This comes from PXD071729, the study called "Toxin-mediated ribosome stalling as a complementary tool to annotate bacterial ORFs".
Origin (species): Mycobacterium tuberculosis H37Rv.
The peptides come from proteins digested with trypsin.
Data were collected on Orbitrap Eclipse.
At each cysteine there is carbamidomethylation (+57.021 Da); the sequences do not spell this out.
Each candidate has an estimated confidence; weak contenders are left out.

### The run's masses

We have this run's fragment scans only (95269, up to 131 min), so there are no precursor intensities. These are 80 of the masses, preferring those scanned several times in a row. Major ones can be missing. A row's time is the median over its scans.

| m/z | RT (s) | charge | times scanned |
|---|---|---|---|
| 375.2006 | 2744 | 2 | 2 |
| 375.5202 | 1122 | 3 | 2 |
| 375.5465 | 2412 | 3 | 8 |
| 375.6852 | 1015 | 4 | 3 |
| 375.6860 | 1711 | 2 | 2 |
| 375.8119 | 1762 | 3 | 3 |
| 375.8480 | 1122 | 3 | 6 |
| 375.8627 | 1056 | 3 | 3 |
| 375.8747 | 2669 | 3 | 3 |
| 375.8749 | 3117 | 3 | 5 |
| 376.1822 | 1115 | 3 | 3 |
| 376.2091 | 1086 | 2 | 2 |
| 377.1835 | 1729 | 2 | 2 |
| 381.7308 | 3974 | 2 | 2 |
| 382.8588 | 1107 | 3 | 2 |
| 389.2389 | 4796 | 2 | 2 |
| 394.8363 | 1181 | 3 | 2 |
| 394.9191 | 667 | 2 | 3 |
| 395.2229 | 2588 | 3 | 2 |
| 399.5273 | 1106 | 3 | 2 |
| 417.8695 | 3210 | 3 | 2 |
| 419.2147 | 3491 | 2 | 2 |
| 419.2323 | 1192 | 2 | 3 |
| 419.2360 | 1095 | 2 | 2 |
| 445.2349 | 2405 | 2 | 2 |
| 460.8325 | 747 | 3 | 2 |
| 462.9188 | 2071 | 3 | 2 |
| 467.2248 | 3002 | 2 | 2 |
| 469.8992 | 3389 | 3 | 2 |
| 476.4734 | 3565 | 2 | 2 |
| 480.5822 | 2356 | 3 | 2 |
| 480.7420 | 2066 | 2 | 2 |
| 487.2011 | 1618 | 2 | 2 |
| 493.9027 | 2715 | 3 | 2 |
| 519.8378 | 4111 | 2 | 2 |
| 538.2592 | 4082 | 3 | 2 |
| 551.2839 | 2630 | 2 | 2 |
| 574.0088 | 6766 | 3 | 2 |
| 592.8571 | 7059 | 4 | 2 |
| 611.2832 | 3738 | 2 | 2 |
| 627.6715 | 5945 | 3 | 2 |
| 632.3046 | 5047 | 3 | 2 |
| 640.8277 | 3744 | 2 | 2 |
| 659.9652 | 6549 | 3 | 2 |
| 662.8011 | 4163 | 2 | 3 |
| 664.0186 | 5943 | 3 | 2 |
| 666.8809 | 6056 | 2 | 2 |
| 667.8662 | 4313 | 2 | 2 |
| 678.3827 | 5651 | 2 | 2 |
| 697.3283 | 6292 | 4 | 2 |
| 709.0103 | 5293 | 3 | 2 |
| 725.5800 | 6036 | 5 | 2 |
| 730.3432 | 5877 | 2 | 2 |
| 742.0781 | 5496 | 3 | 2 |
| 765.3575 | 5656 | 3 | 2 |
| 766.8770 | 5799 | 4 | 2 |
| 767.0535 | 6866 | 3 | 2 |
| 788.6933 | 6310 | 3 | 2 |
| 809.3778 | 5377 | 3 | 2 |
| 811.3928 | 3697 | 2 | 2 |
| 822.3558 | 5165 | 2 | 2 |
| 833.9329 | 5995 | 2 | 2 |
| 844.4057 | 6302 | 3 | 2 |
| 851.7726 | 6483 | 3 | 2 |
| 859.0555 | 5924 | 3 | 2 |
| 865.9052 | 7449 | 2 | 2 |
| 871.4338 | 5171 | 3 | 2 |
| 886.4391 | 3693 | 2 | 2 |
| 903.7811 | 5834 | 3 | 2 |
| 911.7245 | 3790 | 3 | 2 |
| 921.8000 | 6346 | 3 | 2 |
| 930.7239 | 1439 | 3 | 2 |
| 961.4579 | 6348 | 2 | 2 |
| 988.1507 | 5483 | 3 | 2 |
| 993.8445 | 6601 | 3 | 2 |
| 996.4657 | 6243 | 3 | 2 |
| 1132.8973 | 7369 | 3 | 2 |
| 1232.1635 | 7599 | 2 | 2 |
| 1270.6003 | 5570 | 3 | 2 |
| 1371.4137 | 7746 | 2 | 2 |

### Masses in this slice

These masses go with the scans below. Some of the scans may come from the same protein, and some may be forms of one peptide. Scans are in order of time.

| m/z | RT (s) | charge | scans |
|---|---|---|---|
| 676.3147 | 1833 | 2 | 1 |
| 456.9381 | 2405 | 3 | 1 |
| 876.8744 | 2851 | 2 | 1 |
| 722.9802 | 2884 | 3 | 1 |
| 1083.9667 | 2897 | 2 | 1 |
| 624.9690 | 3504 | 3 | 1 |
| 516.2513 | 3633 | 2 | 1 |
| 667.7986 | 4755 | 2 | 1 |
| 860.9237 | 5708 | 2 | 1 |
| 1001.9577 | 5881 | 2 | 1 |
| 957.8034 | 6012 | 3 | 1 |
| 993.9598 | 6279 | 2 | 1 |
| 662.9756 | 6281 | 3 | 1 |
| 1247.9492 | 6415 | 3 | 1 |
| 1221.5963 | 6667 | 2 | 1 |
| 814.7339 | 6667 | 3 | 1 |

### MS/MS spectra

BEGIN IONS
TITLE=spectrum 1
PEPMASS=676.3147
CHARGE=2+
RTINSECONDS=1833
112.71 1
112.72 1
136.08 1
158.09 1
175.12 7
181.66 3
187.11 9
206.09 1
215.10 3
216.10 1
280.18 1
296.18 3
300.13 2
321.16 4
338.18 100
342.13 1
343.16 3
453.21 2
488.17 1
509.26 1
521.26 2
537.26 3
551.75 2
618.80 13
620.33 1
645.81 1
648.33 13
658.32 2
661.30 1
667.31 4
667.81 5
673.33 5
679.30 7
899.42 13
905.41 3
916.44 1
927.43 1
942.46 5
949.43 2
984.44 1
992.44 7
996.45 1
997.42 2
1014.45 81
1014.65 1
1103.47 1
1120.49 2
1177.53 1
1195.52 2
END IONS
Best candidate: DVQSSRPEDYR
Match confidence: high, 99%
From: Chaperone protein HtpG (htpG, P9WMJ7)
Fragment annotation: 136.08 = immonium Y, 158.09 = y1-NH3, 175.12 = y1, 187.11 = a2, 215.10 = b2, 216.10 = int QS, 321.16 = y2-NH3, 338.18 = y2, 342.13 = int PED, 343.16 = b3, 453.21 = y3, 618.80 = y10²⁺, 667.31 = precursor-H2O²⁺, 667.81 = precursor-NH3²⁺, 673.33 = b6, 679.30 = y5, 899.42 = b8, 905.41 = y7-NH3, 992.44 = y8-NH3, 997.42 = b9-NH3, 1014.45 = b9, 1120.49 = y9-NH3

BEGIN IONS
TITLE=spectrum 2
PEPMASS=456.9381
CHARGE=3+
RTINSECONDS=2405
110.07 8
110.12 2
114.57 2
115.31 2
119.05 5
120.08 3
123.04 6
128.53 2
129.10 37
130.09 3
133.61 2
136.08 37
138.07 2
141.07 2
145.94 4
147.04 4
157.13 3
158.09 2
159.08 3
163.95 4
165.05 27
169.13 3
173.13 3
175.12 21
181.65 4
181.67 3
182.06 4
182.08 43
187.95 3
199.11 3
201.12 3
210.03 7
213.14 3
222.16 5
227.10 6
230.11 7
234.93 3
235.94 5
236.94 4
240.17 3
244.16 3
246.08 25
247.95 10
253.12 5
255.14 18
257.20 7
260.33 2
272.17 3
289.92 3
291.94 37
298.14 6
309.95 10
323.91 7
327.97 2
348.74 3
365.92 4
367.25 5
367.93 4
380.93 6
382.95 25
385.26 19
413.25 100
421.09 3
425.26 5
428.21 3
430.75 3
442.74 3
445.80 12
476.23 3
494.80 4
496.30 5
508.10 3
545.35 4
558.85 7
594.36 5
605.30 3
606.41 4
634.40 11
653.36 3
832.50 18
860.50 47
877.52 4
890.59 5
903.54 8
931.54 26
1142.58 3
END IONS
Best candidate: KKPIRPVAPEAY
Match confidence: low, 55%
From: Probable oxidoreductase EphD (ephD, P9WGS3), if the peptide is right
Fragment annotation: 129.10 = b2²⁺, 136.08 = immonium Y, 182.08 = y1, 240.17 = b2-NH3, 253.12 = y2, 257.20 = b2, 298.14 = int APE, 367.25 = int PIR, 442.74 = y8-H2O²⁺, 445.80 = b8²⁺, 558.85 = b10²⁺, 594.36 = b11²⁺, 606.41 = b5-NH3, 634.40 = int PIRPVA, 890.59 = b8

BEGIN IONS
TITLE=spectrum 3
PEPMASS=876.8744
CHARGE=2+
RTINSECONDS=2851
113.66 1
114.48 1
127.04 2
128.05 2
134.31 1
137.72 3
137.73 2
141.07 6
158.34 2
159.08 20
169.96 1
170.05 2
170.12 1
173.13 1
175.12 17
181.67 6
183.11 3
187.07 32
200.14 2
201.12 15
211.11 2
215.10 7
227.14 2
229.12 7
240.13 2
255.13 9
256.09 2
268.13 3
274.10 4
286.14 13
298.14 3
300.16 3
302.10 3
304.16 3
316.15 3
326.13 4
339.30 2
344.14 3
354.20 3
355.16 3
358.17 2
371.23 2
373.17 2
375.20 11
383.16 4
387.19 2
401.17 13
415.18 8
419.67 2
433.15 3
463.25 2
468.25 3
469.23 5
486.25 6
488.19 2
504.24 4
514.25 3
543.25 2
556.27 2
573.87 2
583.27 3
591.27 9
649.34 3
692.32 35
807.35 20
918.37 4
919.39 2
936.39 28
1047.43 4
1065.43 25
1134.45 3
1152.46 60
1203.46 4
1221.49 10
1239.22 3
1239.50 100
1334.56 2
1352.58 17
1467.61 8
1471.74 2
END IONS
Best candidate: GEVDLSSEEDTSEAER
Match confidence: high, 99%
From: Chaperone protein HtpG (htpG, P9WMJ7)
Fragment annotation: 159.08 = a2, 173.13 = int LS-CO, 175.12 = y1, 183.11 = int LS-H2O, 187.07 = b2, 201.12 = int LS, 211.11 = int EV-H2O, 215.10 = int VD, 229.12 = int EV, 268.13 = b3-H2O, 286.14 = b3, 298.14 = int DLS-H2O, 304.16 = y2, 316.15 = int DLS, 326.13 = int EVD-H2O, 344.14 = int EVD, 358.17 = y3-NH3, 373.17 = a4, 375.20 = y3, 383.16 = b4-H2O, 401.17 = b4, 486.25 = a5, 504.24 = y4, 514.25 = b5, 583.27 = b6-H2O, 591.27 = y5, 692.32 = y6, 807.35 = y7, 918.37 = y8-H2O, 936.39 = y8, 1047.43 = y9-H2O, 1065.43 = y9, 1134.45 = y10-H2O, 1152.46 = y10, 1221.49 = y11-H2O, 1239.50 = y11, 1334.56 = y12-H2O, 1352.58 = y12, 1467.61 = y13

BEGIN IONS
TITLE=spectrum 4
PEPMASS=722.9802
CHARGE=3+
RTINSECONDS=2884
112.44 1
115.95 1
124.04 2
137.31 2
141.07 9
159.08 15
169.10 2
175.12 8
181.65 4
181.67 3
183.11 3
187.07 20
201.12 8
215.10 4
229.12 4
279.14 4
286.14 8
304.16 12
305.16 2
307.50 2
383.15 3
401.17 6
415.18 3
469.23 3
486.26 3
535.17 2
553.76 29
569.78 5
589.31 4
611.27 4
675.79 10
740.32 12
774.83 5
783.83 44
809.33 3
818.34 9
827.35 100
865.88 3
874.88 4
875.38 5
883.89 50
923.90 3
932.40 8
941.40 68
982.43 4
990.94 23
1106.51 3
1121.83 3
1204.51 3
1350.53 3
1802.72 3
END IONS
Relative to scan 3, the neutral mass is about 414.18 Da heavier. Shared peaks include that scan's b2, b3, b4, y1 and y2. Moved by the same mass: that scan's y6 to 1106.51 (y9 here).
Best candidate: GEVDLSSEEDTSEAEREER
Match confidence: high, 99%
From: Chaperone protein HtpG (htpG, P9WMJ7)
Fragment annotation: 159.08 = a2, 175.12 = y1, 183.11 = int LS-H2O, 187.07 = b2, 201.12 = int LS, 215.10 = int VD, 229.12 = int EV, 286.14 = b3, 304.16 = y2, 383.15 = b4-H2O, 401.17 = b4, 553.76 = y9²⁺, 589.31 = y4, 611.27 = y10²⁺, 675.79 = y11²⁺, 740.32 = y12²⁺, 774.83 = y13-H2O²⁺, 783.83 = y13²⁺, 818.34 = y14-H2O²⁺, 827.35 = y14²⁺, 874.88 = y15-H2O²⁺, 875.38 = y15-NH3²⁺, 883.89 = y15²⁺, 932.40 = b17²⁺, 941.40 = y16²⁺, 990.94 = y17²⁺, 1106.51 = y9, 1204.51 = y10-NH3

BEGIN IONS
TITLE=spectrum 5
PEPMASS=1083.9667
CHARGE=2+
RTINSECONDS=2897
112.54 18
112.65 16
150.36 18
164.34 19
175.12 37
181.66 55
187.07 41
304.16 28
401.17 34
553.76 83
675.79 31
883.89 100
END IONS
Same neutral mass as scan 4, at another charge and at about the same time. Shared peaks include scan 4's b2, b4, y1, y2, y9²⁺, y11²⁺ and y15²⁺.
Best candidate: GEVDLSSEEDTSEAEREER
Match confidence: fairly high, 90%
From: Chaperone protein HtpG (htpG, P9WMJ7)
Fragment annotation: 175.12 = y1, 187.07 = b2, 304.16 = y2, 401.17 = b4, 553.76 = y9²⁺, 675.79 = y11²⁺, 883.89 = y15²⁺

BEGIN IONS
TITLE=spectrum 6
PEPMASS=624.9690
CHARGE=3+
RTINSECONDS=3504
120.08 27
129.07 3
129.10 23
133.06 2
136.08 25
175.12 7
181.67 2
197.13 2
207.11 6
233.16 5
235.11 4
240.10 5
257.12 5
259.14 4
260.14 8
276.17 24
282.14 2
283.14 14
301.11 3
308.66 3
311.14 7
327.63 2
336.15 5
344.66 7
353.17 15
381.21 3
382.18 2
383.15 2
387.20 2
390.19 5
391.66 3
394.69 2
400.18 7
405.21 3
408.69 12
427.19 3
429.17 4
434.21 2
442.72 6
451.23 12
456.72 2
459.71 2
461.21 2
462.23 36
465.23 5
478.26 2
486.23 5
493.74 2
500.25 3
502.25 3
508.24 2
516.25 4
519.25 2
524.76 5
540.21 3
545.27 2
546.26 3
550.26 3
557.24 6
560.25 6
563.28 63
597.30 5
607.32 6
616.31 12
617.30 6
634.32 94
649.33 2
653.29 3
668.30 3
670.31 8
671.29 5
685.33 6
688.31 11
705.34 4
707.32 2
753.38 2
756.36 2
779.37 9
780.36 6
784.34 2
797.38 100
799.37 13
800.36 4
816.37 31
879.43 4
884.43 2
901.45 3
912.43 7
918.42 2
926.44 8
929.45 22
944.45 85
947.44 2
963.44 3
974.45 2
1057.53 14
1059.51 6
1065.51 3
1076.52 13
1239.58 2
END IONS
Best candidate: MKDGQQQIFYATGETR
Match confidence: high, 98%
From: Chaperone protein HtpG (htpG, P9WMJ7)
Fragment annotation: 120.08 = immonium F, 136.08 = immonium Y, 175.12 = y1, 207.11 = int YA-CO, 235.11 = int YA, 257.12 = int QQ, 259.14 = y2-NH3, 260.14 = b2, 276.17 = y2, 282.14 = y5²⁺, 283.14 = int FY-CO, 301.11 = int DGQ, 308.66 = y6-H2O²⁺, 311.14 = int FY, 336.15 = b6-NH3²⁺, 344.66 = b6²⁺, 382.18 = int FYA, 387.20 = y3-H2O, 390.19 = y7-H2O²⁺, 400.18 = b7-NH3²⁺, 405.21 = y3, 408.69 = b7²⁺, 429.17 = int DGQQ, 456.72 = b8-NH3²⁺, 462.23 = y4, 465.23 = b8²⁺, 500.25 = y13³⁺, 545.27 = y5-H2O, 560.25 = b5, 563.28 = y5, 616.31 = y6-H2O, 634.32 = y6, 688.31 = b6, 779.37 = y7-H2O, 797.38 = y7, 799.37 = b14²⁺, 816.37 = b7, 901.45 = a8, 912.43 = b8-NH3, 926.44 = y8-H2O, 929.45 = b8, 944.45 = y8, 1057.53 = y9, 1076.52 = b9, 1239.58 = b10

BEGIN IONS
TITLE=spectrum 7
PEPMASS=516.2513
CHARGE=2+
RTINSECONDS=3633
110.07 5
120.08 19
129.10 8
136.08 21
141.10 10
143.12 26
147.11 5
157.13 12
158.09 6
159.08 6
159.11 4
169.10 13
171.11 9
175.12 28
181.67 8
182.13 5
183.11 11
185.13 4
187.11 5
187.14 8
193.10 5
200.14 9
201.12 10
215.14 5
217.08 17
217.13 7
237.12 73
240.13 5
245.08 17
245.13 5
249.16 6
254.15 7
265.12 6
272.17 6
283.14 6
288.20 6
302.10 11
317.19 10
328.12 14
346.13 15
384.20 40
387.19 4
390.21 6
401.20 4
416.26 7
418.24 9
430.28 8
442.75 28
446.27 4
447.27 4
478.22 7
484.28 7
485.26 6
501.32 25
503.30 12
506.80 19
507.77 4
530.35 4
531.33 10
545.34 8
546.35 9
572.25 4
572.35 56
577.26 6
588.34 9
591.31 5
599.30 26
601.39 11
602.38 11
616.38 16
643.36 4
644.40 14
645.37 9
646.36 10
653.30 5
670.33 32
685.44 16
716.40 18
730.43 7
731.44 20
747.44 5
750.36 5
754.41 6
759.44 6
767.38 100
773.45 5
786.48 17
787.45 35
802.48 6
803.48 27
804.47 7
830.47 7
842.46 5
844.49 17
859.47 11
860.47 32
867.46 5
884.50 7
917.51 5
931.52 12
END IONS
Best candidate: TYPANYFR
Match confidence: high, 99%
From: Probable oxidoreductase EphD (ephD, P9WGS3)
Fragment annotation: 120.08 = immonium F, 136.08 = immonium Y, 158.09 = y1-NH3, 175.12 = y1, 237.12 = a2, 265.12 = b2, 283.14 = int PAN, 384.20 = y6²⁺, 485.26 = y3, 599.30 = y4, 670.33 = y5, 750.36 = y6-NH3, 767.38 = y6
Looks chimeric with: DETIAAIAAR [z=2] - 245.08 = b2, 317.19 = y3, 346.13 = b3, 430.28 = y4, 501.32 = y5, 572.35 = y6, 685.44 = y7, 786.48 = y8

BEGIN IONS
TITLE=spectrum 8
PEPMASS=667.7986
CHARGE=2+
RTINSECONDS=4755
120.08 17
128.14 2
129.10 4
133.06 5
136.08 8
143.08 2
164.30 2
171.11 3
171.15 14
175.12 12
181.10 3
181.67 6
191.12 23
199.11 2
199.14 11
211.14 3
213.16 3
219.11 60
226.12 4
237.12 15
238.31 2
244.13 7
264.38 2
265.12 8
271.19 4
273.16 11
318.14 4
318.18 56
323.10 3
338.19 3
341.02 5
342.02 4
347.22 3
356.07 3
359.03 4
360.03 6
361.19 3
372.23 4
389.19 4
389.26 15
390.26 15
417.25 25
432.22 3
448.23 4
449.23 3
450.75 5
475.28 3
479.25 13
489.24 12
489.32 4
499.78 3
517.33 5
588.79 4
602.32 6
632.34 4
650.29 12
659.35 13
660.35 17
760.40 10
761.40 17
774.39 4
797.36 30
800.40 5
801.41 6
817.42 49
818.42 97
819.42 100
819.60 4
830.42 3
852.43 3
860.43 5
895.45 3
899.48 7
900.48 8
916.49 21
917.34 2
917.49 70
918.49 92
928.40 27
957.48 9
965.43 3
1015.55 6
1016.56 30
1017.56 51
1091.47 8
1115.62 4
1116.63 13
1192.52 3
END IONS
Best candidate: AATYMFSDCLR
Match confidence: fairly high, 90%
From: Probable oxidoreductase EphD (ephD, P9WGS3)
Fragment annotation: 120.08 = immonium F, 136.08 = immonium Y, 143.08 = b2, 175.12 = y1, 226.12 = b3-H2O, 244.13 = b3, 448.23 = y3, 650.29 = y5, 797.36 = y6, 928.40 = y7, 1091.47 = y8, 1192.52 = y9

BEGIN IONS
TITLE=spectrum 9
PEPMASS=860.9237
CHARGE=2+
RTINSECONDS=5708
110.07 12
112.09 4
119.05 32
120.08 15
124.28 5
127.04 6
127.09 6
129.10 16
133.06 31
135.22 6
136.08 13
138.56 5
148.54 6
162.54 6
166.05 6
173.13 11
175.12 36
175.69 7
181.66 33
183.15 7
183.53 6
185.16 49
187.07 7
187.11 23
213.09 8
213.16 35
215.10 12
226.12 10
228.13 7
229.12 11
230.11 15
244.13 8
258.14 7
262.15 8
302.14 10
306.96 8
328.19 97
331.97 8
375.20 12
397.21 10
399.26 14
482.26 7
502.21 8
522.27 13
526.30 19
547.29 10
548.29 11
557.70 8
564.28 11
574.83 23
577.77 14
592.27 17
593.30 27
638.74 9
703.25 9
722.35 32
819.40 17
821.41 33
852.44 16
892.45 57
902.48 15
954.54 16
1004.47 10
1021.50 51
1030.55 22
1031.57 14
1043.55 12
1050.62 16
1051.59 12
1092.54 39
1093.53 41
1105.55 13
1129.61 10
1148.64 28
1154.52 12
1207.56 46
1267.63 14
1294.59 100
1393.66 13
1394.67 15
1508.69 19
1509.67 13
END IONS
Best candidate: VLDVSDAEAVEAFAER
Match confidence: high, 99%
From: Probable oxidoreductase EphD (ephD, P9WGS3)
Fragment annotation: 112.09 = immonium R-NH3, 120.08 = immonium F, 175.12 = y1, 185.16 = a2, 187.11 = int VS, 213.16 = b2, 215.10 = int DV, 229.12 = int LD, 302.14 = int DVS, 328.19 = b3, 375.20 = y3, 522.27 = y4, 593.30 = y5, 722.35 = y6, 821.41 = y7, 892.45 = y8, 1004.47 = y9-NH3, 1021.50 = y9, 1092.54 = y10, 1093.53 = y10 isotope, 1207.56 = y11, 1294.59 = y12, 1393.66 = y13, 1394.67 = y13 isotope, 1508.69 = y14

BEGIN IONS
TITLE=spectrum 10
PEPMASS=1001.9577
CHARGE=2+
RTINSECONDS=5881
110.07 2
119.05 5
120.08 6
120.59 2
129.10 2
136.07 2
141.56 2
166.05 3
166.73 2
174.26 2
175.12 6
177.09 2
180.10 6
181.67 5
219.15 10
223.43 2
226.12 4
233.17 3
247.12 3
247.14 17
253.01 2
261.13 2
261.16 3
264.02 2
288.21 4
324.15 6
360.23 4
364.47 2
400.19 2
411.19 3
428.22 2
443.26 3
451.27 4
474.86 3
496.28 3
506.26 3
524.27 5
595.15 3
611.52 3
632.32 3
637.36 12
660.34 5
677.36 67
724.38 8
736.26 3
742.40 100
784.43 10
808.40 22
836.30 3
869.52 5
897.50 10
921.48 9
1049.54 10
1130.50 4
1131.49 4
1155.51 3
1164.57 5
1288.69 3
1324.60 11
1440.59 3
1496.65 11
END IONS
Best candidate: VFIM(+15.99)GDCDQLMPEYLR
Match confidence: high, 99%
From: Chaperone protein HtpG (htpG, P9WMJ7)
Fragment annotation: 120.08 = immonium F, 136.07 = immonium Y, 175.12 = y1, 219.15 = a2, 233.17 = int FI-CO, 247.14 = b2, 261.13 = int IM(+15.99), 261.16 = int FI, 288.21 = y2, 360.23 = b3, 443.26 = b4-CH4SO, 451.27 = y3, 677.36 = y5, 808.40 = y6, 921.48 = y7, 1049.54 = y8, 1164.57 = y9, 1324.60 = y10, 1496.65 = y12

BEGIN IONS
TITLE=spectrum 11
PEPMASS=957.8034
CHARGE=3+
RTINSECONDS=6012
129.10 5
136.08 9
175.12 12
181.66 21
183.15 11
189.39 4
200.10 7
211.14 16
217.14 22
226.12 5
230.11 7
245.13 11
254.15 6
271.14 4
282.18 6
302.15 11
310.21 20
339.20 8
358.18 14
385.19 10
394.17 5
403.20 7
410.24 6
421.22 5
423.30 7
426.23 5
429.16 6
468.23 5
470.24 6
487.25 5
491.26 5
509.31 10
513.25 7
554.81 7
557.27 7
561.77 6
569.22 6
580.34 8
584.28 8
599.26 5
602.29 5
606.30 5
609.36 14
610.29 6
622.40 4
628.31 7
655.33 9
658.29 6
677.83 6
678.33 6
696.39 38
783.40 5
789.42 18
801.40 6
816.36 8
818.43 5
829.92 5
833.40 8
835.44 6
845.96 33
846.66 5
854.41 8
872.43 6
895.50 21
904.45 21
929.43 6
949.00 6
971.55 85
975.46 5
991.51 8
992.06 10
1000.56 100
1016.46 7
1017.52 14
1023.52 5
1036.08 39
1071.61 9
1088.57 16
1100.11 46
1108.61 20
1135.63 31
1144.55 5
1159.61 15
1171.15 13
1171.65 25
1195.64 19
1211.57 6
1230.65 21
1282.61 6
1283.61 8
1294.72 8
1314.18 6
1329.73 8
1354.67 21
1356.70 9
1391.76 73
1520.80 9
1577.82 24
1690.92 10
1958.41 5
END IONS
Best candidate: GTGGHIVNVSSMAAYAPLQSLSAYCTSK with an M+1 precursor
Match confidence: medium, 70%
From: Probable oxidoreductase EphD (ephD, P9WGS3), if the peptide is right
Fragment annotation: 129.10 = y1-H2O, 136.08 = immonium Y, 561.77 = b12-H2O²⁺, 606.30 = b13²⁺, 658.29 = y5, 677.83 = y12²⁺, 678.33 = y12²⁺ isotope, 816.36 = y7, 835.44 = b9, 904.45 = b10-H2O, 929.43 = y8, 991.51 = b11-H2O, 1016.46 = y9, 1144.55 = y10, 1211.57 = b13, 1282.61 = b14, 1283.61 = b14 isotope, 1354.67 = y12

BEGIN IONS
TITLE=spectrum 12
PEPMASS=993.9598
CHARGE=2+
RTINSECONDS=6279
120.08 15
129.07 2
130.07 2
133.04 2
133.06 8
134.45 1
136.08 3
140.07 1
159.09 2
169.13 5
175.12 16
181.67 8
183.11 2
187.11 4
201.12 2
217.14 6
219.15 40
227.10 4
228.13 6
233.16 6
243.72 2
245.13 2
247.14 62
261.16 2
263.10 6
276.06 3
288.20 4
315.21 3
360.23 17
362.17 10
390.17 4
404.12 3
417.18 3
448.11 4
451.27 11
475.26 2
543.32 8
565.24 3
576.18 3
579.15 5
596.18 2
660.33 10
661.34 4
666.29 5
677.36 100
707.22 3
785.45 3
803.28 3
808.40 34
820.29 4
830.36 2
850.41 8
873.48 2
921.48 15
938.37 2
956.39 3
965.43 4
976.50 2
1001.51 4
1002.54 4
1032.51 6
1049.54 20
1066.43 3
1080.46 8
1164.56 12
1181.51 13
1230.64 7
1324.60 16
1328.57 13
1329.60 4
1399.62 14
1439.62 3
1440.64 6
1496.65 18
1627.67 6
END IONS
Against scan 10, this peptide measures about 16.00 Da lighter. The peaks in common include scan 10's y3, y5, y6, y7, y8, y9, y10 and y12.
Best candidate: VFIMGDCDQLMPEYLR
Match confidence: high, 99%
From: Chaperone protein HtpG (htpG, P9WMJ7)
Fragment annotation: 120.08 = immonium F, 133.04 = immonium C(cam), 136.08 = immonium Y, 175.12 = y1, 217.14 = int IM-CO, 219.15 = a2, 227.10 = int PE, 233.16 = int FI-CO, 245.13 = int IM, 247.14 = b2, 261.16 = int FI, 276.06 = int DC, 288.20 = y2, 360.23 = b3, 390.17 = int PEY, 404.12 = int CDQ, 417.18 = int IMGD, 448.11 = int GDCD, 451.27 = y3, 660.33 = y5-NH3, 677.36 = y5, 808.40 = y6, 921.48 = y7, 938.37 = b8, 1032.51 = y8-NH3, 1049.54 = y8, 1066.43 = b9, 1164.56 = y9, 1324.60 = y10, 1439.62 = y11, 1496.65 = y12, 1627.67 = y13
Looks chimeric with: FDVVQAFTDDALTTCER [z=2] - 263.10 = b2, 362.17 = b3, 666.29 = y5, 850.41 = y7, 965.43 = y8, 1080.46 = y9, 1181.51 = y10, 1328.57 = y11, 1399.62 = y12

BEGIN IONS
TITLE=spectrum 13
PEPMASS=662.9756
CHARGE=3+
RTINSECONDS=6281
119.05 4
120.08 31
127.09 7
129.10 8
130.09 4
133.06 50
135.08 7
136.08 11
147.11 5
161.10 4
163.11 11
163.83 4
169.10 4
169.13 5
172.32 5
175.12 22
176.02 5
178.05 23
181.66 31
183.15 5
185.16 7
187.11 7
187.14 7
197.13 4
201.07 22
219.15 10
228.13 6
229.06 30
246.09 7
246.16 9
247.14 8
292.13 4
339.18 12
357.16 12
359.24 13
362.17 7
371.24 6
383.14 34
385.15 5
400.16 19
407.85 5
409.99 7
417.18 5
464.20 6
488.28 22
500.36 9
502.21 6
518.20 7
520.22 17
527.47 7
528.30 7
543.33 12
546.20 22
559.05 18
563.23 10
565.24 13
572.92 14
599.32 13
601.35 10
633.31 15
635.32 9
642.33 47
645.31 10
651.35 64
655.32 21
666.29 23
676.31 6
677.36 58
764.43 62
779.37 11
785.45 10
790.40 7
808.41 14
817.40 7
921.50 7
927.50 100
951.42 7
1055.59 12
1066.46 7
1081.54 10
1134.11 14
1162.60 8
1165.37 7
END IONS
The same neutral mass as scan 12, at another charge and at about the same time. The peaks in common include scan 12's b2, y1, y5, y6 and y7.
Best candidate: VFIMGDCDQLMPEYLR
Match confidence: fairly high, 90%
From: Chaperone protein HtpG (htpG, P9WMJ7)
Fragment annotation: 120.08 = immonium F, 136.08 = immonium Y, 175.12 = y1, 219.15 = a2, 247.14 = b2, 339.18 = y5²⁺, 645.31 = b6-H2O, 677.36 = y5, 790.40 = y6-H2O, 808.41 = y6, 921.50 = y7

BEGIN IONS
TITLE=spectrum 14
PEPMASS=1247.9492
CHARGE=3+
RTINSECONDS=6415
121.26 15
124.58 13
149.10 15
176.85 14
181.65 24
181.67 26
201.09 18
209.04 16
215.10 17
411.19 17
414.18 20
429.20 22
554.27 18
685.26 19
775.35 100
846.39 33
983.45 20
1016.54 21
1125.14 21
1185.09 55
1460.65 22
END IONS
Best candidate: AELDAAGVGLTTICPGVIDTNIVATTGFHAPGTDEEK with an M+1 precursor
Match confidence: low, 60%
From: Probable oxidoreductase EphD (ephD, P9WGS3), if the peptide is right
Fragment annotation: 201.09 = b2, 411.19 = b4-H2O, 414.18 = int CPGV, 429.20 = b4, 775.35 = y7, 846.39 = y8, 983.45 = y9, 1185.09 = y23²⁺

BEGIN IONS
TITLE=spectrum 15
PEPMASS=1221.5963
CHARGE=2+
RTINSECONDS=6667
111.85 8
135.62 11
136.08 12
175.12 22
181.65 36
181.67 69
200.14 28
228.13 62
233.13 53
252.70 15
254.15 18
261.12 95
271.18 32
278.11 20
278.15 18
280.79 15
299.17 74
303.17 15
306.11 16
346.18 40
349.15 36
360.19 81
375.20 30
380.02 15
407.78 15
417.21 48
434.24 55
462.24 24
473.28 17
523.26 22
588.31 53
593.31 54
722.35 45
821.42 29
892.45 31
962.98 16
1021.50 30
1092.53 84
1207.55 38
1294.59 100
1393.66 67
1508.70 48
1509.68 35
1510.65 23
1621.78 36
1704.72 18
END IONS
Against scan 9, this peptide measures about 721.35 Da heavier. Shared peaks include that scan's y5, y8, y9, y10, y11, y12, y13 and y14.
Best candidate: GGIAYPYVLDVSDAEAVEAFAER
Match confidence: high, 99%
From: Probable oxidoreductase EphD (ephD, P9WGS3)
Fragment annotation: 136.08 = immonium Y, 175.12 = y1, 200.14 = a3, 228.13 = b3, 233.13 = int YP-CO, 261.12 = int YP, 271.18 = a4, 299.17 = b4, 360.19 = int PYV, 375.20 = y3, 434.24 = a5, 462.24 = b5, 523.26 = int YPYV, 588.31 = int PYVLD, 593.31 = y5, 722.35 = b7, 821.42 = b8, 892.45 = y8, 1021.50 = y9, 1092.53 = y10, 1207.55 = y11, 1294.59 = y12, 1393.66 = y13, 1508.70 = y14, 1621.78 = b16

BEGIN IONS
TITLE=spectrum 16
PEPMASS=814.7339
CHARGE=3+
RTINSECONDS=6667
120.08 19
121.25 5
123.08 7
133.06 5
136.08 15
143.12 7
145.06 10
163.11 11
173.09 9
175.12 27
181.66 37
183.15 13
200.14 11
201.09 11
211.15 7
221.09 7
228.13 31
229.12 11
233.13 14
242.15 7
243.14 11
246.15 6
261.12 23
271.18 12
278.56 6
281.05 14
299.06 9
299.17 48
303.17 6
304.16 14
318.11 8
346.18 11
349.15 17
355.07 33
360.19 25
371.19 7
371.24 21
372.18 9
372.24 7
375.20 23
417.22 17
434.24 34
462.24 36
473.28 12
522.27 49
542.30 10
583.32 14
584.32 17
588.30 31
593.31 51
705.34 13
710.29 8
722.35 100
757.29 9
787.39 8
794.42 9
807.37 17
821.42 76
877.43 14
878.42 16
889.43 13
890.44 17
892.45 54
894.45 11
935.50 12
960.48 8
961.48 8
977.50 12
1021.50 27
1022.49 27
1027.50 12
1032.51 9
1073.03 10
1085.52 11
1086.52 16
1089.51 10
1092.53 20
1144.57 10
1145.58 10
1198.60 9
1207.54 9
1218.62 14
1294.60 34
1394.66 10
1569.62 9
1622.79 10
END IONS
Same neutral mass as scan 15, at another charge and at about the same time. Shared peaks include scan 15's b8, y1, y3, y5, y8, y9, y10 and y12.
Best candidate: GGIAYPYVLDVSDAEAVEAFAER
Match confidence: high, 99%
From: Probable oxidoreductase EphD (ephD, P9WGS3)
Fragment annotation: 120.08 = immonium F, 136.08 = immonium Y, 173.09 = int AE-CO, 175.12 = y1, 200.14 = a3, 201.09 = int AE, 228.13 = b3, 229.12 = int LD, 233.13 = int YP-CO, 242.15 = int GIA, 261.12 = int YP, 271.18 = a4, 299.17 = b4, 304.16 = y2, 360.19 = int PYV, 371.19 = int AEAV, 375.20 = y3, 434.24 = a5, 462.24 = b5, 473.28 = int PYVL, 522.27 = y4, 588.30 = int PYVLD, 593.31 = y5, 722.35 = b7, 821.42 = b8, 892.45 = y8, 1021.50 = y9, 1022.49 = y9 isotope, 1092.53 = y10, 1294.60 = y12

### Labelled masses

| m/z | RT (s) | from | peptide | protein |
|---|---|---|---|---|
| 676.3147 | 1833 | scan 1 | DVQSSRPEDYR | htpG |
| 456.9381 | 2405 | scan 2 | KKPIRPVAPEAY (uncertain) | ephD, if the peptide is right |
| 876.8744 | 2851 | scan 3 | GEVDLSSEEDTSEAER | htpG |
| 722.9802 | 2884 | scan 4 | GEVDLSSEEDTSEAEREER | htpG |
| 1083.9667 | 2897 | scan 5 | GEVDLSSEEDTSEAEREER | htpG |
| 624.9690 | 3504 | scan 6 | MKDGQQQIFYATGETR | htpG |
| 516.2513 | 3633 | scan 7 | TYPANYFR | ephD |
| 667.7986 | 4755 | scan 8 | AATYMFSDCLR | ephD |
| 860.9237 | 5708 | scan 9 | VLDVSDAEAVEAFAER | ephD |
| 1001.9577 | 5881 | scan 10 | VFIM(+15.99)GDCDQLMPEYLR | htpG |
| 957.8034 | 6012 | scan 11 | GTGGHIVNVSSMAAYAPLQSLSAYCTSK with an M+1 precursor (uncertain) | ephD, if the peptide is right |
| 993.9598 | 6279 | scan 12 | VFIMGDCDQLMPEYLR | htpG |
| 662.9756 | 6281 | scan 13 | VFIMGDCDQLMPEYLR | htpG |
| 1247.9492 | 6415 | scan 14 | AELDAAGVGLTTICPGVIDTNIVATTGFHAPGTDEEK with an M+1 precursor (uncertain) | ephD, if the peptide is right |
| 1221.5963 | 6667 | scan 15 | GGIAYPYVLDVSDAEAVEAFAER | ephD |
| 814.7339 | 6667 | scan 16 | GGIAYPYVLDVSDAEAVEAFAER | ephD |

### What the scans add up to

- Scans 1, 3, 4, 5, 6, 10, 12 and 13: 5 peptides of Chaperone protein HtpG (htpG, P9WMJ7). These scans cover residues 321-336, 379-389, 438-453 and 501-519 of its 647 residues.
- Scans 7, 8, 9, 15 and 16: 4 peptides of Probable oxidoreductase EphD (ephD, P9WGS3). These scans cover residues 220-227, 372-394 and 479-489 of its 592 residues. Scans 2, 11 and 14 may belong here too.